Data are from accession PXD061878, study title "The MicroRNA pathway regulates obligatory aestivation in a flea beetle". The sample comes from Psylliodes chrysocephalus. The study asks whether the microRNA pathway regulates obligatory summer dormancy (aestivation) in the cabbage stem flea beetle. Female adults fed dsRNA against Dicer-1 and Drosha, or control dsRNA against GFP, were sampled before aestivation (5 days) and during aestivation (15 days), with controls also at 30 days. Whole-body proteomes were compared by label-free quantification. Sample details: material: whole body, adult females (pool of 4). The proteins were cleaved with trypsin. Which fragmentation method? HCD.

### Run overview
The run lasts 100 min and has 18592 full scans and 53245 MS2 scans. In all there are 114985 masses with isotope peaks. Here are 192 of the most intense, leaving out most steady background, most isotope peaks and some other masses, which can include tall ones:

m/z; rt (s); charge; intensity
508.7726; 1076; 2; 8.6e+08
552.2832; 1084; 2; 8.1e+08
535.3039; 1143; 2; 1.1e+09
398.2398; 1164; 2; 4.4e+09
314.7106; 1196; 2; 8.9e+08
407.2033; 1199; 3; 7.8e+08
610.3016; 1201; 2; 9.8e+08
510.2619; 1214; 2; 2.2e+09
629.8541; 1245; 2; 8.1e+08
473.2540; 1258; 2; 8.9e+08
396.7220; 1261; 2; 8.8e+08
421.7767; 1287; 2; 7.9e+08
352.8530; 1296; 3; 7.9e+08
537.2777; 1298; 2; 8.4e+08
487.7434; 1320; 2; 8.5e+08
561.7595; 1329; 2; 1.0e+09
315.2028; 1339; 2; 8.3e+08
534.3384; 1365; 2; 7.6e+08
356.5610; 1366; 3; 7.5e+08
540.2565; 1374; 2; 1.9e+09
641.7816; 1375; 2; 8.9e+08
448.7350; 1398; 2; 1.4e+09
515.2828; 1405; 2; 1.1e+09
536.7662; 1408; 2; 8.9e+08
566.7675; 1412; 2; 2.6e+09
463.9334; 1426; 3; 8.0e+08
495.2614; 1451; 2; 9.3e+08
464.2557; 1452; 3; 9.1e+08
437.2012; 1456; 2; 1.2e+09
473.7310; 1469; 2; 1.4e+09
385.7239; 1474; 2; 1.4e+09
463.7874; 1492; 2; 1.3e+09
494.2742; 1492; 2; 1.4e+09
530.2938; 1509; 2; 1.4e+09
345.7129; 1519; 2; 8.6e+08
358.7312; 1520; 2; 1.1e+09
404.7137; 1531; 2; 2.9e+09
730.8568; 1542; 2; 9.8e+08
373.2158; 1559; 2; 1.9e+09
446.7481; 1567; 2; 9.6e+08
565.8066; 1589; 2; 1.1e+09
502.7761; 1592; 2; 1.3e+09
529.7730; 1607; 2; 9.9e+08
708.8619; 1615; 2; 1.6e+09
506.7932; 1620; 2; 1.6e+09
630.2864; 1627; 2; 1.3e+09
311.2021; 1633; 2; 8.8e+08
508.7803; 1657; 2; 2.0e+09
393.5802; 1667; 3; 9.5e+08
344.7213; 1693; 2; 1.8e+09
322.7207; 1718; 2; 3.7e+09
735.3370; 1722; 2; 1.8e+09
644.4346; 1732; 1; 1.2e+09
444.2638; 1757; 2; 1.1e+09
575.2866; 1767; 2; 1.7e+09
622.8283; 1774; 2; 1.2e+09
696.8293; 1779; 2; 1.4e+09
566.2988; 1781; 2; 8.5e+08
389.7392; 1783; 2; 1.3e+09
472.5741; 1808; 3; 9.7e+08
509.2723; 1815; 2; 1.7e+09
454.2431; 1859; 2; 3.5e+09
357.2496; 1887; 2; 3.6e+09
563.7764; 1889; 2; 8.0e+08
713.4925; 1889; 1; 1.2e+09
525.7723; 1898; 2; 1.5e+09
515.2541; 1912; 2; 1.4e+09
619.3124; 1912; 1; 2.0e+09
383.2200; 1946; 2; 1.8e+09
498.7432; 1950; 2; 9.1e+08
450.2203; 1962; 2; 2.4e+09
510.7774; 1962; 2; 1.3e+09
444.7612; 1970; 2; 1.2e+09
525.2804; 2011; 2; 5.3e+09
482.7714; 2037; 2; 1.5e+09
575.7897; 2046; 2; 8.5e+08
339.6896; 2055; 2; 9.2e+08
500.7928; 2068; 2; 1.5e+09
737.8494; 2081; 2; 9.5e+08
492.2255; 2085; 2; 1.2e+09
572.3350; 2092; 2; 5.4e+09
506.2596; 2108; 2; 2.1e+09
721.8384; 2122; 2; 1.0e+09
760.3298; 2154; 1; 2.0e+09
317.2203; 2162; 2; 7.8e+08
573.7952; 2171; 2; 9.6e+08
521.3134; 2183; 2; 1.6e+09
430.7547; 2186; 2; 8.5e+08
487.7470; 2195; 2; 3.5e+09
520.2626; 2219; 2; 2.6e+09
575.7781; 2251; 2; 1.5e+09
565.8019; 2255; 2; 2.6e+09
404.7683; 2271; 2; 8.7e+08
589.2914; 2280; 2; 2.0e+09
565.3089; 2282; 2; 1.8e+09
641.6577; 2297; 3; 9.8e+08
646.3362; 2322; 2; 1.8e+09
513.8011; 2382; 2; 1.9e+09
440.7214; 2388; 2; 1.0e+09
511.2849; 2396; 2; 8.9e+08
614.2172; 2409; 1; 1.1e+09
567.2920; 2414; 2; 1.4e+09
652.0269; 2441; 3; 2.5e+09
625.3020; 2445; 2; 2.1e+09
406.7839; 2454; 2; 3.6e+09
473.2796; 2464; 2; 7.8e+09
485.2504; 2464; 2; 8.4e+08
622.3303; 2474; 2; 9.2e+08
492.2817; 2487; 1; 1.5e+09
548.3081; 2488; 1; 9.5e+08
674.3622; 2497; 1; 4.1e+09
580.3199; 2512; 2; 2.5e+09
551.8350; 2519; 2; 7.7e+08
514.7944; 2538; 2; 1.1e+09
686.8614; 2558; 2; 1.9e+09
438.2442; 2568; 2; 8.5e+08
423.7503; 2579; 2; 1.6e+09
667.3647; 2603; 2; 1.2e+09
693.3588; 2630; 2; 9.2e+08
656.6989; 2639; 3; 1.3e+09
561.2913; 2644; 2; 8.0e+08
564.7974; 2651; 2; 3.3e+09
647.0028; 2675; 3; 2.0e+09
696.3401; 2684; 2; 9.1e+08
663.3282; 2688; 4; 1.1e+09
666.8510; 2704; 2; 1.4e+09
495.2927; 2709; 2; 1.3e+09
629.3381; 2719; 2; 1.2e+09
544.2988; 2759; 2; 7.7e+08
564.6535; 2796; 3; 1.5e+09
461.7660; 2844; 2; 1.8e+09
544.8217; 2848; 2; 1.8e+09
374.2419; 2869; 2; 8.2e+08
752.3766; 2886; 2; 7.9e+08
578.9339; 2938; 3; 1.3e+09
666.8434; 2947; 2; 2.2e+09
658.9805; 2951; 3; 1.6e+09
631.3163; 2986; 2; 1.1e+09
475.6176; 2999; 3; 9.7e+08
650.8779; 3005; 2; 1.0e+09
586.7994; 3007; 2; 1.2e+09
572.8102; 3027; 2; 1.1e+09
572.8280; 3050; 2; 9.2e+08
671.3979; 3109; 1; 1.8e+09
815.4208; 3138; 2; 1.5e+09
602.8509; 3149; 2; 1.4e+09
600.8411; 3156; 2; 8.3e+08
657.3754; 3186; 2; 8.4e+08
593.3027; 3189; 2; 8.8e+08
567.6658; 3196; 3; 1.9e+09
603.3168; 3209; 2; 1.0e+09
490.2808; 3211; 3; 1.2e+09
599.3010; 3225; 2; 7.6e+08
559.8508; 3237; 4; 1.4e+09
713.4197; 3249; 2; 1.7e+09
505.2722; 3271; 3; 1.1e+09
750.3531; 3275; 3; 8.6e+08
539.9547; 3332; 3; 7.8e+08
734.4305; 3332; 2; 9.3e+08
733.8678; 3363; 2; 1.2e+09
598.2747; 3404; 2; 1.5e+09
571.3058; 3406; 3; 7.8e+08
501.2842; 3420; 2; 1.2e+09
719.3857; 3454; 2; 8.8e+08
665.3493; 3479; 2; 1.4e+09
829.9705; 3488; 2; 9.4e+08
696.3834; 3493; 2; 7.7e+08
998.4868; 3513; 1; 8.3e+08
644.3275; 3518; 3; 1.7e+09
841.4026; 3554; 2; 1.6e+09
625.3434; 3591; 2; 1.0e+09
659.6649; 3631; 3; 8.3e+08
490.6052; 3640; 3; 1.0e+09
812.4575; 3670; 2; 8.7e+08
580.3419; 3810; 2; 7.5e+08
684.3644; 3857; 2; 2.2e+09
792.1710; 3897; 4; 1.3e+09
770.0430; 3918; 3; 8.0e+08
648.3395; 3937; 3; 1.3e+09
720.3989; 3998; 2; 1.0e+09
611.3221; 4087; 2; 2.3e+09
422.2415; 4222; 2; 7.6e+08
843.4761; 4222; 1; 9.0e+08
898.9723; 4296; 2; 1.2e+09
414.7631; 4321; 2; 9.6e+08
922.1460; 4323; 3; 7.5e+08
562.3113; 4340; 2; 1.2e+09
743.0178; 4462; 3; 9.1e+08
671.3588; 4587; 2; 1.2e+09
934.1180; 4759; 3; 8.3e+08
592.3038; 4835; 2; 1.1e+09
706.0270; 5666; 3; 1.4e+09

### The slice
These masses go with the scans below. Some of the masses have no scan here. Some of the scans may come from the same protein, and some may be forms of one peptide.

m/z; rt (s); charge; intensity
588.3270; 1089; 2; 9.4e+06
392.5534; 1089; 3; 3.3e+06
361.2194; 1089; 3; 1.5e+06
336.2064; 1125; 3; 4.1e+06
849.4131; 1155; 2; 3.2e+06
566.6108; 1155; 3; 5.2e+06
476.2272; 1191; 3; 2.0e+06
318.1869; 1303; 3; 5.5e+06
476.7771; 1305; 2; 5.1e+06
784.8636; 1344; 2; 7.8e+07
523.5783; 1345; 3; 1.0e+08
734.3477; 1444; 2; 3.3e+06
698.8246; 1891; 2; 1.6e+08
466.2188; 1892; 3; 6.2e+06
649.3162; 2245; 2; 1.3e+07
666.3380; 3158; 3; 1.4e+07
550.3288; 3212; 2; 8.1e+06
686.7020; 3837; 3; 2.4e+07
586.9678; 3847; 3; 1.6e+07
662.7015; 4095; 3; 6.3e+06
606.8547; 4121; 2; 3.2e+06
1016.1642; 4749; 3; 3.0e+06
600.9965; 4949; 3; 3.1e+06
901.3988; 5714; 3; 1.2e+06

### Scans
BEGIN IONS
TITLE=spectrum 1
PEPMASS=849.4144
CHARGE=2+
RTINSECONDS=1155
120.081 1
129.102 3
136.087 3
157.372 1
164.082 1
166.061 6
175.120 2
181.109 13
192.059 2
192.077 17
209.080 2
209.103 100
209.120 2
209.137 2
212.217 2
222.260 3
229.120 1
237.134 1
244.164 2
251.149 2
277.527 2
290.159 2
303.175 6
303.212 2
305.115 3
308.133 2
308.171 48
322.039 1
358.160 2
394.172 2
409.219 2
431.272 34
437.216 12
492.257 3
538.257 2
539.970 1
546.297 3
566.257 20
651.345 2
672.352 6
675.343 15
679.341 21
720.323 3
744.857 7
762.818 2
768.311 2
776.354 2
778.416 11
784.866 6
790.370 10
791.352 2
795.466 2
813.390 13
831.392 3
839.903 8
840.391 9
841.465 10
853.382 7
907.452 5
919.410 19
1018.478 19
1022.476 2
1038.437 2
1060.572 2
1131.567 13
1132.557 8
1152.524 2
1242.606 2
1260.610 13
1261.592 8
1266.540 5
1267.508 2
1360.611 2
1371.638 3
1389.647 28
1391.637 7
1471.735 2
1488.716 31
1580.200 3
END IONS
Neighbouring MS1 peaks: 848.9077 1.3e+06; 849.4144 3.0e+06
Peptide matches: {"AHVEELVEDEDQRK picked at isotope +1": 0.99}
Source protein: Uncharacterized protein (PSYICH_LOCUS1980, A0A9P0G516)
Annotation:
129.102 y1-H2O
181.109 a2
209.103 b2
229.120 internal-VE
237.134 internal-HV
290.159 b3-H2O
303.212 y2
308.171 b3
358.160 internal-VEE
409.219 a4
431.272 y3
437.216 b4
546.297 y4
566.257 b5
651.345 a6
675.343 y5
679.341 b6
744.857 y12²⁺
778.416 b7
790.370 y6
813.390 y13²⁺
839.903 precursor-H2O²⁺
840.391 precursor-NH3²⁺
907.452 b8
919.410 y7
1018.478 y8
1022.476 b9
1131.567 y9
1242.606 y10-H2O
1260.610 y10
1266.540 b11
1371.638 y11-H2O
1389.647 y11
1488.716 y12

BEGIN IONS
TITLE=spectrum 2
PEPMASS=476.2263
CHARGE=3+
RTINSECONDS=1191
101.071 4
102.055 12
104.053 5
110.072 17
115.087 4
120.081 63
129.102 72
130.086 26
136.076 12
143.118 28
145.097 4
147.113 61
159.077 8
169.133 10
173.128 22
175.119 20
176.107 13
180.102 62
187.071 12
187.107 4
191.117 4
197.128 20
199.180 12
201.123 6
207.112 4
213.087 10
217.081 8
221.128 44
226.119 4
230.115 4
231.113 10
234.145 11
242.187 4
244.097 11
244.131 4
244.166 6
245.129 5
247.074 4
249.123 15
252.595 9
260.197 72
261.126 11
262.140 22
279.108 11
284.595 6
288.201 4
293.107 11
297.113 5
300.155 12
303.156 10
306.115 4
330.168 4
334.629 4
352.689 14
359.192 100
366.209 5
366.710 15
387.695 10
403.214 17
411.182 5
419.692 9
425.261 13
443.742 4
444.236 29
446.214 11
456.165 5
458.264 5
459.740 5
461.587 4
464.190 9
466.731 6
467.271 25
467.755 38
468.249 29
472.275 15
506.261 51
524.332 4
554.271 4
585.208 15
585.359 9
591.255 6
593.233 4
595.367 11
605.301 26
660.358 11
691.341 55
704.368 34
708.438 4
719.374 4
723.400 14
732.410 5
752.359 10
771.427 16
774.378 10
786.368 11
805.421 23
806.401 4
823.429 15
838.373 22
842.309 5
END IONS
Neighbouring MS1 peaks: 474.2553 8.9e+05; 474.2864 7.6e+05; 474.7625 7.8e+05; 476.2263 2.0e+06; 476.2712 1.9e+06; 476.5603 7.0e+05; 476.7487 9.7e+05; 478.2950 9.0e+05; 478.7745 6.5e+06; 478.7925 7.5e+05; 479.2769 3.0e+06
Peptide matches: {"GHM[+15.9949]NEAGELIPDK": 0.99}
Source protein: Uncharacterized protein (PSYICH_LOCUS1980, A0A9P0G516)
Annotation:
102.055 E immonium
104.053 M immonium
110.072 H immonium
129.102 y1-H2O
130.086 y1-NH3
147.113 y1
180.102 y3²⁺
244.131 y2-H2O
262.140 y2
284.595 b5-NH3²⁺
293.107 b5²⁺
300.155 internal-GEL
359.192 y3
456.165 b4
472.275 y4
585.208 b5
585.359 y5
771.427 y7
842.309 b8

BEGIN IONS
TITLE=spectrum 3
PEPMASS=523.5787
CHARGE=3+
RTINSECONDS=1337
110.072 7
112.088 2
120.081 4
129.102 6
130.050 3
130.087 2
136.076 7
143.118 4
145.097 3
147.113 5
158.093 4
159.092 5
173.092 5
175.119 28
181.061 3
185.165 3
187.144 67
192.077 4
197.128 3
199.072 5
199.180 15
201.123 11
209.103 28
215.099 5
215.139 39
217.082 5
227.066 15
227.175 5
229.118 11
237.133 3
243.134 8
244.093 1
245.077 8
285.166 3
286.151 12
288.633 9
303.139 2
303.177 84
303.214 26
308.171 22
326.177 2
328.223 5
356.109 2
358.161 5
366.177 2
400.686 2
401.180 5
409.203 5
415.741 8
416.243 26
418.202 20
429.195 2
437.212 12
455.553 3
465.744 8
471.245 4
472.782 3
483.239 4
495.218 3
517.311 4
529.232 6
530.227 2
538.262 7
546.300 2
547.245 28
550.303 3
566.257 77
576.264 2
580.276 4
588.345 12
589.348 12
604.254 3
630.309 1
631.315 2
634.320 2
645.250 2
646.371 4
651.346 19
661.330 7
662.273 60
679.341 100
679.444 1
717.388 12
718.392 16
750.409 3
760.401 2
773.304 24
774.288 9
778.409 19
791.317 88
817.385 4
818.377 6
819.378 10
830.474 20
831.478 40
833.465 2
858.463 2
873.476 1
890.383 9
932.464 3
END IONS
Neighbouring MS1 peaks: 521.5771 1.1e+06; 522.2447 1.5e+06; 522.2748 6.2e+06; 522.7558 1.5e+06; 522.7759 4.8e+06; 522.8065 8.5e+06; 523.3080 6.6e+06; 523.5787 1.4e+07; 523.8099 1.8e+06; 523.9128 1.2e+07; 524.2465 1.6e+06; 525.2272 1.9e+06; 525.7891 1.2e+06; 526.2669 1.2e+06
Peptide matches: {"AHVEELVEDEDQR": 0.99}
Source protein: Uncharacterized protein (PSYICH_LOCUS1980, A0A9P0G516)
Annotation:
110.072 H immonium
112.088 R-NH3 immonium
158.093 y1-NH3
175.119 y1
201.123 internal-VE-CO
209.103 b2
217.082 internal-ED-CO
227.066 internal-ED-H2O
229.118 internal-VE
237.133 internal-HV
243.134 internal-EL
244.093 internal-DQ
245.077 internal-ED
285.166 y2-H2O
286.151 y2-NH3
303.177 y2
308.171 b3
358.161 internal-VEE
366.177 internal-HVE
401.180 y3-NH3
418.202 y3
437.212 b4
471.245 internal-VEEL
495.218 internal-HVEE
529.232 y4-H2O
538.262 a5
547.245 y4
566.257 b5
576.264 b10²⁺
645.250 y5-NH3
651.346 a6
661.330 b6-H2O
662.273 y5
679.341 b6
750.409 a7
760.401 b7-H2O
773.304 y6-H2O
774.288 y6-NH3
778.409 b7
791.317 y6
890.383 y7
Probably co-isolated: TILEAVDKR, 2+, precursor 522.81. Ions: b2 215.139, y2 303.214, b3 328.223, y4 517.311, y5 588.345, y6 717.388, y7 830.474

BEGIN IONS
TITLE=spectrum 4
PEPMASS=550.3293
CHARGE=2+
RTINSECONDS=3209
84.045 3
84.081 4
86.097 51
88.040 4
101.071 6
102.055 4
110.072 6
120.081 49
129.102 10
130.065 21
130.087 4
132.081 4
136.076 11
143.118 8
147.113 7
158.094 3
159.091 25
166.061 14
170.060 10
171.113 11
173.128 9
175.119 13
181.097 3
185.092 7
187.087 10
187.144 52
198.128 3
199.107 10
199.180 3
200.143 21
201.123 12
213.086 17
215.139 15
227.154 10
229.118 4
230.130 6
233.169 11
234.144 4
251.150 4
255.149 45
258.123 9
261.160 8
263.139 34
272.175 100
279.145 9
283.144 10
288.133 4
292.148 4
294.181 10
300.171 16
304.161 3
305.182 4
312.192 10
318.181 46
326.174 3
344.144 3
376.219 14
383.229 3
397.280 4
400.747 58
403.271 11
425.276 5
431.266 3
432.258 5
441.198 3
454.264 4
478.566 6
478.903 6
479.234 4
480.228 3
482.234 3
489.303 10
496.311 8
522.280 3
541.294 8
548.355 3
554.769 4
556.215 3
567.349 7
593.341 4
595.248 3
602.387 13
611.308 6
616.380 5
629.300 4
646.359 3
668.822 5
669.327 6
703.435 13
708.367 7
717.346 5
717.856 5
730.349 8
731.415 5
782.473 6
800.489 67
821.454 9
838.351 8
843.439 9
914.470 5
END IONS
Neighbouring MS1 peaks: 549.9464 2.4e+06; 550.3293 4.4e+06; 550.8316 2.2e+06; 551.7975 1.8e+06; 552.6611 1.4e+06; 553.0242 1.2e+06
Peptide matches: {"WLPTLIAASK": 0.99}
Source protein: Ubiquitin-like modifier-activating enzyme ATG7 (PSYICH_LOCUS1482, A0A9P0G7F2)
Annotation:
84.081 K-NH3 immonium
86.097 L/I immonium
129.102 y1-H2O
130.087 y1-NH3
147.113 y1
159.091 W immonium
234.144 y2
272.175 a2
294.181 internal-LPT-H2O
300.171 b2
305.182 y3
312.192 internal-LPT
376.219 y4
400.747 y8²⁺
425.276 internal-LPTL
489.303 y5
496.311 internal-PTLIA
567.349 internal-PTLIAA
593.341 b5-H2O
602.387 y6
703.435 y7
782.473 y8-H2O
800.489 y8

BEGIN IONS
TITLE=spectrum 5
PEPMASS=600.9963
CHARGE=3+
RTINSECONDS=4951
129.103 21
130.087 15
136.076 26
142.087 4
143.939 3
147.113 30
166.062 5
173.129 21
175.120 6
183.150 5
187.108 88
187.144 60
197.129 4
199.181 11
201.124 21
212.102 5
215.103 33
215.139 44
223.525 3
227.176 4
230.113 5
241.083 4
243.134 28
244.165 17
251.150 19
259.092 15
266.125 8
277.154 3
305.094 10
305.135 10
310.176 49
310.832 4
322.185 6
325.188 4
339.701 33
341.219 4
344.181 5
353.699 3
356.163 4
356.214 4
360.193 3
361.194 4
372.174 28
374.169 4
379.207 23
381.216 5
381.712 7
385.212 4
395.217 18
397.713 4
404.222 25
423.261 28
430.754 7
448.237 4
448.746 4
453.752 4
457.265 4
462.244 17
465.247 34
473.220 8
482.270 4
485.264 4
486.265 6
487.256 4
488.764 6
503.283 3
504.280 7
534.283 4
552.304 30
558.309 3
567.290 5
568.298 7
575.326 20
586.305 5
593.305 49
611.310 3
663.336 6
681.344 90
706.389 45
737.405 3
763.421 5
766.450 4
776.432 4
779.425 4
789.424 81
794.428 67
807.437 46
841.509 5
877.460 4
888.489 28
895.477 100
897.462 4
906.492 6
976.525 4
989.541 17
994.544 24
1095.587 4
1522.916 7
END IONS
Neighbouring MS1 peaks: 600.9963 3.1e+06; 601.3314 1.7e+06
Peptide matches: {"DVIHQLTVTLEELYK": 0.99}
Source protein: DnaJ homolog subfamily A member 1 (PSYICH_LOCUS5665, A0A9P0CVB0)
Annotation:
129.103 y1-H2O
130.087 y1-NH3
136.076 Y immonium
147.113 y1
173.129 internal-TV-CO
187.108 a2
187.144 internal-LT-CO
197.129 internal-LT-H2O
201.124 internal-TV
215.103 b2
215.139 internal-LT
241.083 internal-EE-H2O
243.134 internal-LE
251.150 internal-IH
259.092 internal-EE
266.125 internal-HQ
277.154 internal-LY
310.176 y2
344.181 internal-TLE
353.699 b6²⁺
372.174 internal-LEE
379.207 internal-IHQ
395.217 b7-H2O²⁺
404.222 b7²⁺
423.261 y3
448.237 y7²⁺
453.752 b8²⁺
465.247 b4
485.264 internal-LEEL
504.280 b9²⁺
552.304 y4
593.305 b5
663.336 y5-H2O
681.344 y5
706.389 b6
737.405 y12²⁺
789.424 b7-H2O
794.428 y6
807.437 b7
877.460 y7-H2O
888.489 b8-H2O
895.477 y7
976.525 y8-H2O
989.541 b9-H2O
994.544 y8
1095.587 y9

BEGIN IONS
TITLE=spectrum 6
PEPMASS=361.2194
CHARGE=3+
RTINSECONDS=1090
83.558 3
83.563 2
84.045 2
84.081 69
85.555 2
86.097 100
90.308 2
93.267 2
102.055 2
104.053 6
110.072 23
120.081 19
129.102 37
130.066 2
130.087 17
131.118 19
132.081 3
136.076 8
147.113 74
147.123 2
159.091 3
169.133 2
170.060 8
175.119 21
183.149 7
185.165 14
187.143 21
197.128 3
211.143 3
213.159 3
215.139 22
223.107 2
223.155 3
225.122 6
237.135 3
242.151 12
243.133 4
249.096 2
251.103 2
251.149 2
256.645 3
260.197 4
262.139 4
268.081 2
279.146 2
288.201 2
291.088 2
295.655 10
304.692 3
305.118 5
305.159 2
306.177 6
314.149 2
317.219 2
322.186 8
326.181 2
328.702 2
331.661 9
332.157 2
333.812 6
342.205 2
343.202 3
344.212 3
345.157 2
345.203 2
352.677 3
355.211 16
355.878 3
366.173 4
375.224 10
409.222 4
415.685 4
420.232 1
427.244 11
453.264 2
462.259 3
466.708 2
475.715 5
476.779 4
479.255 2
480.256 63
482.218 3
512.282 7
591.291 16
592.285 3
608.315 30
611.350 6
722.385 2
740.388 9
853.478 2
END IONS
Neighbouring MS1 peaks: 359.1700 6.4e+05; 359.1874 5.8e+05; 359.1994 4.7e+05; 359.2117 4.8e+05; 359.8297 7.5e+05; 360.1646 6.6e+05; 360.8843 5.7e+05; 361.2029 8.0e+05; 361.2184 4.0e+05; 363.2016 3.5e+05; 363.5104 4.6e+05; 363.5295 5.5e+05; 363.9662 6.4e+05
Peptide matches: {"KVLEVHIDK picked at isotope +1": 0.99}
Source protein: DnaJ homolog subfamily A member 1 (PSYICH_LOCUS5665, A0A9P0CVB0)
Annotation:
84.045 E-H2O immonium
84.081 K-NH3 immonium
86.097 L/I immonium
102.055 E immonium
110.072 H immonium
129.102 y1-H2O
130.087 y1-NH3
147.113 y1
211.143 b2-NH3
256.645 y4²⁺
262.139 y2
306.177 y5²⁺
342.205 internal-VLE
345.203 b6-NH3²⁺
355.211 precursor-NH3³⁺
375.224 y3
427.244 y7²⁺
476.779 y8²⁺
512.282 y4
611.350 y5
722.385 y6-H2O
740.388 y6
853.478 y7

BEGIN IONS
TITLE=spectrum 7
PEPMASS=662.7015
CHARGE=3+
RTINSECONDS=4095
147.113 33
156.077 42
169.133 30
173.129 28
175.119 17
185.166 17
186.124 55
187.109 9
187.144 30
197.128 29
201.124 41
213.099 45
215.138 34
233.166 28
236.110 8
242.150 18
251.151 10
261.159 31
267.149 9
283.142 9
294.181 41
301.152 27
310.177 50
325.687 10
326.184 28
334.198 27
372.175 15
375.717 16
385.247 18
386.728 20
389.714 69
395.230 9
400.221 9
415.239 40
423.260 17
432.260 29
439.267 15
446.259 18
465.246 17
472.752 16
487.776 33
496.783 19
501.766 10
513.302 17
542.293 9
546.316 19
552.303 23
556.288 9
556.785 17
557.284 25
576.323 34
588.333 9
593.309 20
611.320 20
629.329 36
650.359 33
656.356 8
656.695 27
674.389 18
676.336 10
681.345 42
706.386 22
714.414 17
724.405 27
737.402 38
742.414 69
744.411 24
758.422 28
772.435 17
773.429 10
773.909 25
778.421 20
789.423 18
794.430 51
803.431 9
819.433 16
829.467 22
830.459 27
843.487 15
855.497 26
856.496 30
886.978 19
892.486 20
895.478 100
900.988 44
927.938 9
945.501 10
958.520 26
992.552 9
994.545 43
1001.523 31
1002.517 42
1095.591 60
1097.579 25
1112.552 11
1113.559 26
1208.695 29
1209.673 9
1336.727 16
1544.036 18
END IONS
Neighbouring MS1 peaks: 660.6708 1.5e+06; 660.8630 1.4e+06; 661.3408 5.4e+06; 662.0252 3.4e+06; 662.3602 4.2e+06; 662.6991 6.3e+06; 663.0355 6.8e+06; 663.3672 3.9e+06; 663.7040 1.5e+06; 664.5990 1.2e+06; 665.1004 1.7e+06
Against scan 5, the neutral mass is about 185.12 Da heavier. Recurring here: scan 5's y3, y4, y5, y6, y7, y8, y9 and y12²⁺. Shifted by that mass, divided by the ion's charge: that scan's b2 to 400.221 (b4 here), b4 to 650.359 (b6 here), b5 to 778.421 (b7 here), b6²⁺ to 446.259 (b8²⁺ here), b7 to 992.552 (b9 here).
Peptide matches: {"GKDVIHQLTVTLEELYK": 0.99}
Source protein: DnaJ homolog subfamily A member 1 (PSYICH_LOCUS5665, A0A9P0CVB0)
Annotation:
147.113 y1
173.129 internal-TV-CO
186.124 b2
187.144 internal-LT-CO
197.128 internal-LT-H2O
201.124 internal-TV
215.138 internal-LT
242.150 internal-QL
251.151 internal-IH
283.142 b3-H2O
301.152 b3
310.177 y2
325.687 b6²⁺
372.175 internal-LEE
389.714 b7²⁺
400.221 b4
423.260 y3
446.259 b8²⁺
465.246 internal-DVIH
487.776 b9-H2O²⁺
496.783 b9²⁺
513.302 b5
546.316 b10²⁺
552.303 y4
588.333 b11-NH3²⁺
650.359 b6
656.695 precursor-H2O³⁺
681.345 y5
737.402 y12²⁺
773.909 b14-NH3²⁺
778.421 b7
794.430 y6
830.459 b15-NH3²⁺
843.487 y14²⁺
892.486 y15-NH3²⁺
895.478 y7
900.988 y15²⁺
992.552 b9
994.545 y8
1095.591 y9
1336.727 y11

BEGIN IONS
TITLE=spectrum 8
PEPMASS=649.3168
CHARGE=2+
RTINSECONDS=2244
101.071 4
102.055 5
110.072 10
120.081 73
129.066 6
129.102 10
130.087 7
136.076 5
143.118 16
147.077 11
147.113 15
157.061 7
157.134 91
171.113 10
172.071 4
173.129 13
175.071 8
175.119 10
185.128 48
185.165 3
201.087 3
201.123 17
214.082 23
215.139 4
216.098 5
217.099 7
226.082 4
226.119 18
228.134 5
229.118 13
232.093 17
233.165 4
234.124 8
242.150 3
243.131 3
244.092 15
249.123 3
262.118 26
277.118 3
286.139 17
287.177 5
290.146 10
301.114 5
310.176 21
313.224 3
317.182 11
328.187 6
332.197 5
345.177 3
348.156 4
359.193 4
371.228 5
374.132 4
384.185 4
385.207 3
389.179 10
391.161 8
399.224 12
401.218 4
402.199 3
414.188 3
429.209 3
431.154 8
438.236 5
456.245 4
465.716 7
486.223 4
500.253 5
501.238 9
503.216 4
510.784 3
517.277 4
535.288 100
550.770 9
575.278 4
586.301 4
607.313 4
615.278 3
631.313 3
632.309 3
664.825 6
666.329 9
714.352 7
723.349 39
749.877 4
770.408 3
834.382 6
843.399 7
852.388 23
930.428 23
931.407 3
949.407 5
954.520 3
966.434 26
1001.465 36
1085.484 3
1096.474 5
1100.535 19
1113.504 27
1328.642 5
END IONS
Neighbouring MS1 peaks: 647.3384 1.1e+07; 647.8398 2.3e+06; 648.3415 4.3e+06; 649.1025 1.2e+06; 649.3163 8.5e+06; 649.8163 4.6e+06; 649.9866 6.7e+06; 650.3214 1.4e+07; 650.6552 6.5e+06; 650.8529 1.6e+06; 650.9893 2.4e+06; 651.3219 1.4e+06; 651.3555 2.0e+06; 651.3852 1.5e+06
Peptide matches: {"AIFNEGMPQYK": 0.99}
Source protein: DnaJ homolog subfamily A member 1 (PSYICH_LOCUS5665, A0A9P0CVB0)
Annotation:
101.071 Q immonium
102.055 E immonium
120.081 F immonium
129.102 y1-H2O
130.087 y1-NH3
136.076 Y immonium
147.113 y1
157.134 a2
185.128 b2
216.098 internal-NE-CO
226.082 internal-NE-H2O
226.119 internal-PQ
234.124 internal-FN-CO
244.092 internal-NE
262.118 internal-FN
301.114 internal-NEG
310.176 y2
332.197 b3
389.179 internal-PQY
391.161 internal-FNE
429.209 b4-NH3
438.236 y3
517.277 y4-H2O
535.288 y4
575.278 b5
615.278 b6-NH3
632.309 b6
666.329 y5
723.349 y6
834.382 y7-H2O
852.388 y7
949.407 y8-NH3
966.434 y8
1096.474 y9-NH3
1113.504 y9

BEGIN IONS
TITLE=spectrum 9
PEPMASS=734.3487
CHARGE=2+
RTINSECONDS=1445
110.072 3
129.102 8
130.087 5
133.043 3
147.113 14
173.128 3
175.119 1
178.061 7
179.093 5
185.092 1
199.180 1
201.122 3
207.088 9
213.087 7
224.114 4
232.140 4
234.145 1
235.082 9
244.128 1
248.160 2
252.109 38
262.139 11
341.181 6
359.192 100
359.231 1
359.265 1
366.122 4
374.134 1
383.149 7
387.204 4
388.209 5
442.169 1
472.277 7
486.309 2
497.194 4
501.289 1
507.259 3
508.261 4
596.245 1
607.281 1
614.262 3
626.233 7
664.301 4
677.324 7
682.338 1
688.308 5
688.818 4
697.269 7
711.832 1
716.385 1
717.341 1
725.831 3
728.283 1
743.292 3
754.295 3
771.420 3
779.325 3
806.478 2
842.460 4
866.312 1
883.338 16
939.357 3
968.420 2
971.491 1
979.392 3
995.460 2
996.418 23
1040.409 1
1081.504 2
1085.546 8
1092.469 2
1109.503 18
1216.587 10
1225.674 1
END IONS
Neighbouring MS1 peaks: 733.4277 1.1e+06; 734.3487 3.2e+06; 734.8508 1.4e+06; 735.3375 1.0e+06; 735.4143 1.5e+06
Relative to scan 2, this peptide measures about 41.03 Da heavier. Recurring here: scan 2's y1, y2, y3, y4 and y7. Shifted by that mass: scan 2's b4 to 497.194, b5 to 626.233, b8 to 883.338.
Peptide matches: {"[+57.0215]-GHMNEAGELIPDK": 0.80, "GH[+57.0215]MNEAGELIPDK": 0.05}
Source protein: Uncharacterized protein (PSYICH_LOCUS1980, A0A9P0G516)
Annotation for the first candidate:
110.072 H immonium
129.102 y1-H2O
130.087 y1-NH3
147.113 y1
185.092 internal-PD-CO
213.087 internal-PD
224.114 a2
244.128 y2-H2O
252.109 b2
262.139 y2
341.181 y3-H2O
359.192 y3
383.149 b3
442.169 b8²⁺
472.277 y4
497.194 b4
626.233 b5
677.324 y12²⁺
697.269 b6
725.831 precursor-NH3²⁺
754.295 b7
771.420 y7
842.460 y8
866.312 b8-NH3
883.338 b8
968.420 a9
979.392 b9-NH3
996.418 b9
1081.504 a10
1085.546 y10
1092.469 b10-NH3
1109.503 b10
1216.587 y11

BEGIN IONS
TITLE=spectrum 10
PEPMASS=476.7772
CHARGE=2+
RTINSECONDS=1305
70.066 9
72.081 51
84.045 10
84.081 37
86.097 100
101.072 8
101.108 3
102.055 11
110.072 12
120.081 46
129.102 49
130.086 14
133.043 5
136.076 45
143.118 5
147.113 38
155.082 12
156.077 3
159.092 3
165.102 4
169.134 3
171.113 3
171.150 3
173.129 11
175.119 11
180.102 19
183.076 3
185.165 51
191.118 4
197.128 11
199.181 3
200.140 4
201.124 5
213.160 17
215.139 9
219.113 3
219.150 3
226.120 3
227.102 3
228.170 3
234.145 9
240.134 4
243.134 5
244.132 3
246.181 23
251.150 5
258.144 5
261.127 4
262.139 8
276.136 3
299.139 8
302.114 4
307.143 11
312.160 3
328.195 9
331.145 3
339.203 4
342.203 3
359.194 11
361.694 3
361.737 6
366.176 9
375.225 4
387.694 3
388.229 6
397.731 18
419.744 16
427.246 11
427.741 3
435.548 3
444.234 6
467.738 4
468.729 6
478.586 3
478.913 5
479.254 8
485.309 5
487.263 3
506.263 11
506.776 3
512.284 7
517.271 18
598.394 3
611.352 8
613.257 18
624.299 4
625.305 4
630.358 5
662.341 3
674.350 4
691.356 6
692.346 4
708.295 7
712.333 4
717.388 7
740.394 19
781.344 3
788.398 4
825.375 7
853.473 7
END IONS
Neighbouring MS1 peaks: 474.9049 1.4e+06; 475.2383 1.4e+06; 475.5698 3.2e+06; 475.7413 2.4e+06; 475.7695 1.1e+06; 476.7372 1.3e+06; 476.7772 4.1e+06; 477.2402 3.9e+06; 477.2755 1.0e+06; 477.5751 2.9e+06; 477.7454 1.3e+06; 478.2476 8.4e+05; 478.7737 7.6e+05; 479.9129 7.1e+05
Peptide matches: {"VLEVHIDK": 0.99}
Source protein: DnaJ homolog subfamily A member 1 (PSYICH_LOCUS5665, A0A9P0CVB0)
Annotation:
72.081 V immonium
84.045 E-H2O immonium
84.081 K-NH3 immonium
86.097 L/I immonium
101.108 K immonium
102.055 E immonium
110.072 H immonium
129.102 y1-H2O
130.086 y1-NH3
147.113 y1
185.165 a2
213.160 b2
244.132 y2-H2O
262.139 y2
342.203 b3
361.694 y6-H2O²⁺
366.176 internal-EVH
375.225 y3
427.246 y7²⁺
512.284 y4
611.352 y5
740.394 y6
853.473 y7

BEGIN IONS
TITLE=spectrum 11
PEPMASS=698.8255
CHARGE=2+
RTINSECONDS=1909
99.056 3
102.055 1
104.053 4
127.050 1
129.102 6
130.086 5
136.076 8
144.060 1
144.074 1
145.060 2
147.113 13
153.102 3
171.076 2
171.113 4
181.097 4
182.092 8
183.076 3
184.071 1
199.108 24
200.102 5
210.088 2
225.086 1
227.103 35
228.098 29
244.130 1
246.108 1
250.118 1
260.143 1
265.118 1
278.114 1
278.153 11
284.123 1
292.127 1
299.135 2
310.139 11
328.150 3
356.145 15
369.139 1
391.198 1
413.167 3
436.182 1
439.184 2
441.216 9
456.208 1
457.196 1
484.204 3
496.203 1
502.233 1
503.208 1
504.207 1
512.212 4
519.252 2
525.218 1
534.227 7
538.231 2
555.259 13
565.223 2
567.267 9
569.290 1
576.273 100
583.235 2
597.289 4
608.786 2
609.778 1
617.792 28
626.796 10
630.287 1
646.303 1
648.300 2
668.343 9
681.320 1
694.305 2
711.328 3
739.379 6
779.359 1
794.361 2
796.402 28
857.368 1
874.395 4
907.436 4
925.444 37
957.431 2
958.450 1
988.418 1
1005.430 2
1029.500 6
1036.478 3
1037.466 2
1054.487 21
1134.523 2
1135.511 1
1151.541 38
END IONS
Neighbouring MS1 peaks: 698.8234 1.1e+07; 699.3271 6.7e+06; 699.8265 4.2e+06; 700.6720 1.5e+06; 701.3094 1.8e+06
Peptide matches: {"GSTPEEGALNYMK": 0.99}
Source protein: Uncharacterized protein (PSYICH_LOCUS1980, A0A9P0G516)
Annotation:
102.055 E immonium
104.053 M immonium
127.050 b2-H2O
129.102 y1-H2O
130.086 y1-NH3
136.076 Y immonium
145.060 b2
147.113 y1
171.113 internal-TP-CO
181.097 internal-TP-H2O
199.108 internal-TP
227.103 internal-PE
228.098 b3-H2O
246.108 b3
250.118 internal-NY-CO
260.143 y2-H2O
278.114 internal-NY
278.153 y2
310.139 internal-TPE-H2O
328.150 internal-TPE
356.145 internal-PEE
391.198 internal-LNY
413.167 internal-PEEG
441.216 y3
457.196 internal-TPEE
484.204 internal-PEEGA
538.231 y4-NH3
555.259 y4
567.267 y10-H2O²⁺
576.273 y10²⁺
583.235 b6-H2O
597.289 internal-PEEGAL
617.792 y11-H2O²⁺
626.796 y11²⁺
668.343 y5
739.379 y6
796.402 y7
907.436 y8-H2O
925.444 y8
1036.478 y9-H2O
1037.466 y9-NH3
1054.487 y9
1151.541 y10

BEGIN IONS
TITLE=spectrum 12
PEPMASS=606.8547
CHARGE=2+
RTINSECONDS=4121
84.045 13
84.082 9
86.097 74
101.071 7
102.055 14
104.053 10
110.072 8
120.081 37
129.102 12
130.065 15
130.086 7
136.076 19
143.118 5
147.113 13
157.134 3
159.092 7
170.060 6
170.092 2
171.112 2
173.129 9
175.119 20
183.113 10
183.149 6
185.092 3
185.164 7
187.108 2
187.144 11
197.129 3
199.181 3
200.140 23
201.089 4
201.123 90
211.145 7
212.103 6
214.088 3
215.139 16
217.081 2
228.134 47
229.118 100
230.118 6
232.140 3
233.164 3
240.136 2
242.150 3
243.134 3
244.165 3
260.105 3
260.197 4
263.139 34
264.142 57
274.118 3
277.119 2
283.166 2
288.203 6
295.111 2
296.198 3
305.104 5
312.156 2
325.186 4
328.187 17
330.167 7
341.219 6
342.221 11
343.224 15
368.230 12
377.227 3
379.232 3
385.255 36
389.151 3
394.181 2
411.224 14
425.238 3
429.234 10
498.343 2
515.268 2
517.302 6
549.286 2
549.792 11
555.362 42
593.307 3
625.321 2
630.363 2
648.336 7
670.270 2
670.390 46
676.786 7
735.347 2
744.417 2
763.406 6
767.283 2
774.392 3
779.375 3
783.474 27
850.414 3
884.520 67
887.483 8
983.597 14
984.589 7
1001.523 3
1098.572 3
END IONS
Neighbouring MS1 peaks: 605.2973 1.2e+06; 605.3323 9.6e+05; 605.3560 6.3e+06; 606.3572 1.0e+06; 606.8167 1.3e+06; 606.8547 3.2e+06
Peptide matches: {"DLVTLDGIPIR picked at isotope +1": 0.99}
Source protein: TAP-C domain-containing protein (PSYICH_LOCUS13480, A0A9P0D7A0)
Annotation:
86.097 L/I immonium
143.118 internal-GI-CO
171.112 internal-GI
175.119 y1
183.149 internal-IP-CO
187.144 internal-TL-CO
197.129 internal-TL-H2O
201.123 a2
211.145 internal-IP
215.139 internal-TL
229.118 b2
288.203 y2
312.156 internal-TLD-H2O
328.187 b3
330.167 internal-TLD
368.230 y3-NH3
385.255 y3
411.224 b4-H2O
429.234 b4
498.343 y4
555.362 y5
670.390 y6
783.474 y7
884.520 y8
983.597 y9

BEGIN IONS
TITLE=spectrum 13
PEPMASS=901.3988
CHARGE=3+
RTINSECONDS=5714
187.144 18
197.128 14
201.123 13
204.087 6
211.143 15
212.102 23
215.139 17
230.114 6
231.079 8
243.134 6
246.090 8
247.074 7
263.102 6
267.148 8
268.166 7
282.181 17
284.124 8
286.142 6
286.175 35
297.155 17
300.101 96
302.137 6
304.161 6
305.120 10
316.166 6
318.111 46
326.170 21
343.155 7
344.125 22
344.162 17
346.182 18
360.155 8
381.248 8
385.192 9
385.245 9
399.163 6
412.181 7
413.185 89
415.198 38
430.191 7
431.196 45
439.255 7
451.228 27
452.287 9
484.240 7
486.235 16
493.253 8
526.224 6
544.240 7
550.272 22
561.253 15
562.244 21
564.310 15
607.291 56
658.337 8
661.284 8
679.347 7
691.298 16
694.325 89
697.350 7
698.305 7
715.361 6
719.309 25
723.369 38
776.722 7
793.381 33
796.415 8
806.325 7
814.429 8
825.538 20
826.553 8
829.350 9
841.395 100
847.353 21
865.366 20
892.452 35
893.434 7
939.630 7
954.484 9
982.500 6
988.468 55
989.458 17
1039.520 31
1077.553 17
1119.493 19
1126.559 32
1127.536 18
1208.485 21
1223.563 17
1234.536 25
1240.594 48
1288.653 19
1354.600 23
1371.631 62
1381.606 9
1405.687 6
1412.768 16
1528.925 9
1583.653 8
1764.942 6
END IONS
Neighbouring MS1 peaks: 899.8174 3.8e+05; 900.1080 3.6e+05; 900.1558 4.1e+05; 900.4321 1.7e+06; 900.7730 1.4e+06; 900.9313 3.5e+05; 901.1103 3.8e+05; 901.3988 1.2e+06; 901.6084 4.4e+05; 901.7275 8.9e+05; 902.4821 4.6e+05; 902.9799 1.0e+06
Peptide matches: {"EGGVSGGFSSPMDLFDMFFSGGFGGGR": 0.90}
Source protein: DnaJ homolog subfamily A member 1 (PSYICH_LOCUS5665, A0A9P0CVB0)
Annotation:
343.155 b4
344.125 internal-PMD
346.182 y4
360.155 internal-MDL
412.181 b5-H2O
430.191 b5
493.253 y5
526.224 b7-H2O
544.240 b7
550.272 y6
607.291 y7
691.298 b8
694.325 y8
719.309 internal-PMDLFD
841.395 y9
847.353 b10-H2O
865.366 b10
988.468 y10
1119.493 y11
1208.485 b13
1234.536 y12
1381.606 y13
1583.653 b16

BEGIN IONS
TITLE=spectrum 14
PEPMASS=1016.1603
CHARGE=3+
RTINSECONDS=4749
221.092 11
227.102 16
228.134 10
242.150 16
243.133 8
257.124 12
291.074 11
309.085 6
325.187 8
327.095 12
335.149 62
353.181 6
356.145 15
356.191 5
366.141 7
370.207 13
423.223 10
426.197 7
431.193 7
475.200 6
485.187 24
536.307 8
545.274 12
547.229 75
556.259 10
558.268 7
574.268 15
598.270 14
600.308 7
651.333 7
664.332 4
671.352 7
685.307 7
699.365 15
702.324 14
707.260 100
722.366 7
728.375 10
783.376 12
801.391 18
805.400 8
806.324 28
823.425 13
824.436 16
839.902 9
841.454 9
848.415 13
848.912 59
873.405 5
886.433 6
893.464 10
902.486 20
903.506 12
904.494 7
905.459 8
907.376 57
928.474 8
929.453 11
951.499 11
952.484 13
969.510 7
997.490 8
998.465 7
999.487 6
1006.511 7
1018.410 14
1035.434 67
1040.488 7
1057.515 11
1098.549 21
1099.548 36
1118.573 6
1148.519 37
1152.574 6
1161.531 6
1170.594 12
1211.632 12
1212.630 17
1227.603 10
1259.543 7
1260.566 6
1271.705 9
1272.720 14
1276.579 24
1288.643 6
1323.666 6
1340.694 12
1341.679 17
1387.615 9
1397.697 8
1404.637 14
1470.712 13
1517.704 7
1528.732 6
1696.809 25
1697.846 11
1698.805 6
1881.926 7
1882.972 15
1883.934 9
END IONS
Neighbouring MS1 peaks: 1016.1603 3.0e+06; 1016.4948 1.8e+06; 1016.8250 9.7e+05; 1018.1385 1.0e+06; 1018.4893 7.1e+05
Peptide matches: {"GTGMQVQVQQLGLGMLQQIQTVC[+57.0215]PDC[+57.0215]R picked at isotope +1": 0.99}
Source protein: DnaJ homolog subfamily A member 1 (PSYICH_LOCUS5665, A0A9P0CVB0)
Annotation:
228.134 internal-QV
242.150 internal-QL
257.124 internal-QQ
335.149 y2
356.191 internal-QVQ
370.207 internal-QQL
475.200 b5
547.229 y4
556.259 b6-H2O
574.268 b6
685.307 b7-NH3
702.324 b7
707.260 y5
783.376 b8-H2O
801.391 b8
806.324 y6
907.376 y7
929.453 b9
1018.410 y8-NH3
1035.434 y8
1040.488 b10-NH3
1057.515 b10
1148.519 y9
1152.574 b11-H2O
1170.594 b11
1227.603 b12
1259.543 y10-NH3
1276.579 y10
1323.666 b13-NH3
1340.694 b13
1341.679 y23-NH3²⁺
1387.615 y11-NH3
1404.637 y11
1517.704 y12

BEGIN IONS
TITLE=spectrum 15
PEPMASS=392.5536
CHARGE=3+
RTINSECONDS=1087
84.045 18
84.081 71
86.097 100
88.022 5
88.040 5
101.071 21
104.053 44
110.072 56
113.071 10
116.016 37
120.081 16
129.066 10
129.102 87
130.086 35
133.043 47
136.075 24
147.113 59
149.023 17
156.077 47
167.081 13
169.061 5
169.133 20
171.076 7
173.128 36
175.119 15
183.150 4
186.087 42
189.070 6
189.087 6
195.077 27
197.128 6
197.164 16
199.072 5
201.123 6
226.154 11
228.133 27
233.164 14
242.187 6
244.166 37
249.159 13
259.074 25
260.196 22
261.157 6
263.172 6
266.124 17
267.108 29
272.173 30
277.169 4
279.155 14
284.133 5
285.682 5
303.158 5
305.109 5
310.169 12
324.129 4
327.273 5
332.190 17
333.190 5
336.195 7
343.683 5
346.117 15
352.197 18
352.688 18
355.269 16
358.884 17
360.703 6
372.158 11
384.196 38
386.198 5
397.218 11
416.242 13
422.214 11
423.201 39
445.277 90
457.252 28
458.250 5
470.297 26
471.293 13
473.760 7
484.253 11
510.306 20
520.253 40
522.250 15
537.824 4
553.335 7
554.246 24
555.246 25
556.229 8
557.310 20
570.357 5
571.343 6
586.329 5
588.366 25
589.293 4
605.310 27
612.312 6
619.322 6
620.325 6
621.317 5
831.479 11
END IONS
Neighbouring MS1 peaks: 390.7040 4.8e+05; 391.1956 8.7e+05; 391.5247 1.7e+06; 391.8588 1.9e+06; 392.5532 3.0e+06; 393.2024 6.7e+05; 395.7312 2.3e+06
Peptide matches: {"KIIDTC[+57.0215]GQIK": 0.99}
Source protein: Uncharacterized protein (PSYICH_LOCUS1980, A0A9P0G516)
Annotation:
84.045 Q-NH3 immonium
84.081 K-NH3 immonium
86.097 L/I immonium
88.040 D immonium
101.071 Q immonium
129.102 y1-H2O
130.086 y1-NH3
133.043 C(cam) immonium
147.113 y1
169.133 b3-H2O²⁺
242.187 b2
260.196 y2
277.169 b5-H2O²⁺
303.158 y5²⁺
327.273 a3
346.117 internal-C[+57.0215]GQ
355.269 b3
445.277 y4
470.297 b4
553.335 b5-H2O
571.343 b5
605.310 y5

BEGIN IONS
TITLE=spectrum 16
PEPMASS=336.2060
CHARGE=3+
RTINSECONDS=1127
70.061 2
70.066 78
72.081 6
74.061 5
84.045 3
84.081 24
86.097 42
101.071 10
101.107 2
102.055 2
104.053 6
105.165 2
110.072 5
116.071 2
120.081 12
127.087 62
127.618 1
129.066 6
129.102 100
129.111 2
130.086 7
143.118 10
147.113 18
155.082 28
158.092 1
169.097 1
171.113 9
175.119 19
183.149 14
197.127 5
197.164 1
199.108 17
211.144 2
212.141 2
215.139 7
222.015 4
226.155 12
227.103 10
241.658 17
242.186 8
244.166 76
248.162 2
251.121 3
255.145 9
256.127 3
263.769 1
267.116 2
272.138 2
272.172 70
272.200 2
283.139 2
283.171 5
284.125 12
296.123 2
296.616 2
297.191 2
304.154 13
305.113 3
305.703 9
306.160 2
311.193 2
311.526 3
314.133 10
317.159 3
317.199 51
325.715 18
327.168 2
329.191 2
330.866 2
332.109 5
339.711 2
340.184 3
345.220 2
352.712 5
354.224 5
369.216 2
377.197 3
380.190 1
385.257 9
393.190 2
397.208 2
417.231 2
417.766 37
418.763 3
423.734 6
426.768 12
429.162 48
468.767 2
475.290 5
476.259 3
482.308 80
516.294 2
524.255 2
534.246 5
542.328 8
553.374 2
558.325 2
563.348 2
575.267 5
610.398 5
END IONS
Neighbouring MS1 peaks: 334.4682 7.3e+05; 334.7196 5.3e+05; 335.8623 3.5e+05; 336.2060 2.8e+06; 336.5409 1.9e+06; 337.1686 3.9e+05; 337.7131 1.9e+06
Peptide matches: {"GPELKPIPR": 0.99}
Source protein: Uncharacterized protein (PSYICH_LOCUS2853, A0A9P0CJT3)
Annotation:
70.066 P immonium
84.045 E-H2O immonium
84.081 K-NH3 immonium
86.097 L/I immonium
101.107 K immonium
102.055 E immonium
127.087 a2
155.082 b2
158.092 y1-NH3
175.119 y1
183.149 internal-PI-CO
199.108 internal-PE-CO
211.144 internal-PI
226.155 internal-KP
227.103 internal-PE
241.658 y4²⁺
242.186 internal-LK
255.145 y2-NH3
256.127 a3
272.172 y2
284.125 b3
297.191 y5-NH3²⁺
305.703 y5²⁺
317.199 y8³⁺
340.184 internal-PEL
369.216 a4
385.257 y3
397.208 b4
417.766 y7-H2O²⁺
426.768 y7²⁺
475.290 y8²⁺
482.308 y4
610.398 y5

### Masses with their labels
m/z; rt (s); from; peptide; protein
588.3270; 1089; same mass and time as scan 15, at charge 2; KIIDTC[+57.0215]GQIK; Uncharacterized protein (A0A9P0G516)
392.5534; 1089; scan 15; KIIDTC[+57.0215]GQIK; Uncharacterized protein (A0A9P0G516)
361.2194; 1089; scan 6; KVLEVHIDK picked at isotope +1; DnaJ homolog subfamily A member 1 (A0A9P0CVB0)
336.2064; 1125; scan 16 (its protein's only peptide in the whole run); GPELKPIPR; Uncharacterized protein (A0A9P0CJT3) (rests on one peptide)
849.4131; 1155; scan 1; AHVEELVEDEDQRK picked at isotope +1; Uncharacterized protein (A0A9P0G516)
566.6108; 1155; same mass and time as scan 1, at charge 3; AHVEELVEDEDQRK picked at isotope +1; Uncharacterized protein (A0A9P0G516)
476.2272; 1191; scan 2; GHM[+15.9949]NEAGELIPDK; Uncharacterized protein (A0A9P0G516)
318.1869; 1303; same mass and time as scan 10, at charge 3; VLEVHIDK; DnaJ homolog subfamily A member 1 (A0A9P0CVB0)
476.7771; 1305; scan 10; VLEVHIDK; DnaJ homolog subfamily A member 1 (A0A9P0CVB0)
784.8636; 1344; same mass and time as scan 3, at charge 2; AHVEELVEDEDQR; Uncharacterized protein (A0A9P0G516)
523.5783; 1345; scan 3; AHVEELVEDEDQR; Uncharacterized protein (A0A9P0G516)
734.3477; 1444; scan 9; [+57.0215]-GHMNEAGELIPDK (site uncertain); Uncharacterized protein (A0A9P0G516)
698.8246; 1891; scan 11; GSTPEEGALNYMK; Uncharacterized protein (A0A9P0G516)
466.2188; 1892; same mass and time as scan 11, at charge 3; GSTPEEGALNYMK; Uncharacterized protein (A0A9P0G516)
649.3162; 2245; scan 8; AIFNEGMPQYK; DnaJ homolog subfamily A member 1 (A0A9P0CVB0)
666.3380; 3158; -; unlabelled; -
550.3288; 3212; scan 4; WLPTLIAASK; Ubiquitin-like modifier-activating enzyme ATG7 (A0A9P0G7F2)
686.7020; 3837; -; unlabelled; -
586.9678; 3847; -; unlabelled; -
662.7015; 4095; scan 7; GKDVIHQLTVTLEELYK; DnaJ homolog subfamily A member 1 (A0A9P0CVB0)
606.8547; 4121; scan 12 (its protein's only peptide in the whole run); DLVTLDGIPIR picked at isotope +1; TAP-C domain-containing protein (A0A9P0D7A0) (rests on one peptide)
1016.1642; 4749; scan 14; GTGMQVQVQQLGLGMLQQIQTVC[+57.0215]PDC[+57.0215]R picked at isotope +1; DnaJ homolog subfamily A member 1 (A0A9P0CVB0)
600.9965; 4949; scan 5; DVIHQLTVTLEELYK; DnaJ homolog subfamily A member 1 (A0A9P0CVB0)
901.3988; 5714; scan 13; EGGVSGGFSSPMDLFDMFFSGGFGGGR; DnaJ homolog subfamily A member 1 (A0A9P0CVB0)

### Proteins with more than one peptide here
- Scans 1, 2, 3, 9, 11 and 15: 5 peptides of Uncharacterized protein (PSYICH_LOCUS1980, A0A9P0G516). These scans cover residues 71-83 and 86-122 of its 137 residues.
- Scans 5, 6, 7, 8, 10, 13 and 14: 7 peptides of DnaJ homolog subfamily A member 1 (PSYICH_LOCUS5665, A0A9P0CVB0). These scans cover residues 74-100, 108-124, 159-185, 210-218 and 307-317 of its 402 residues.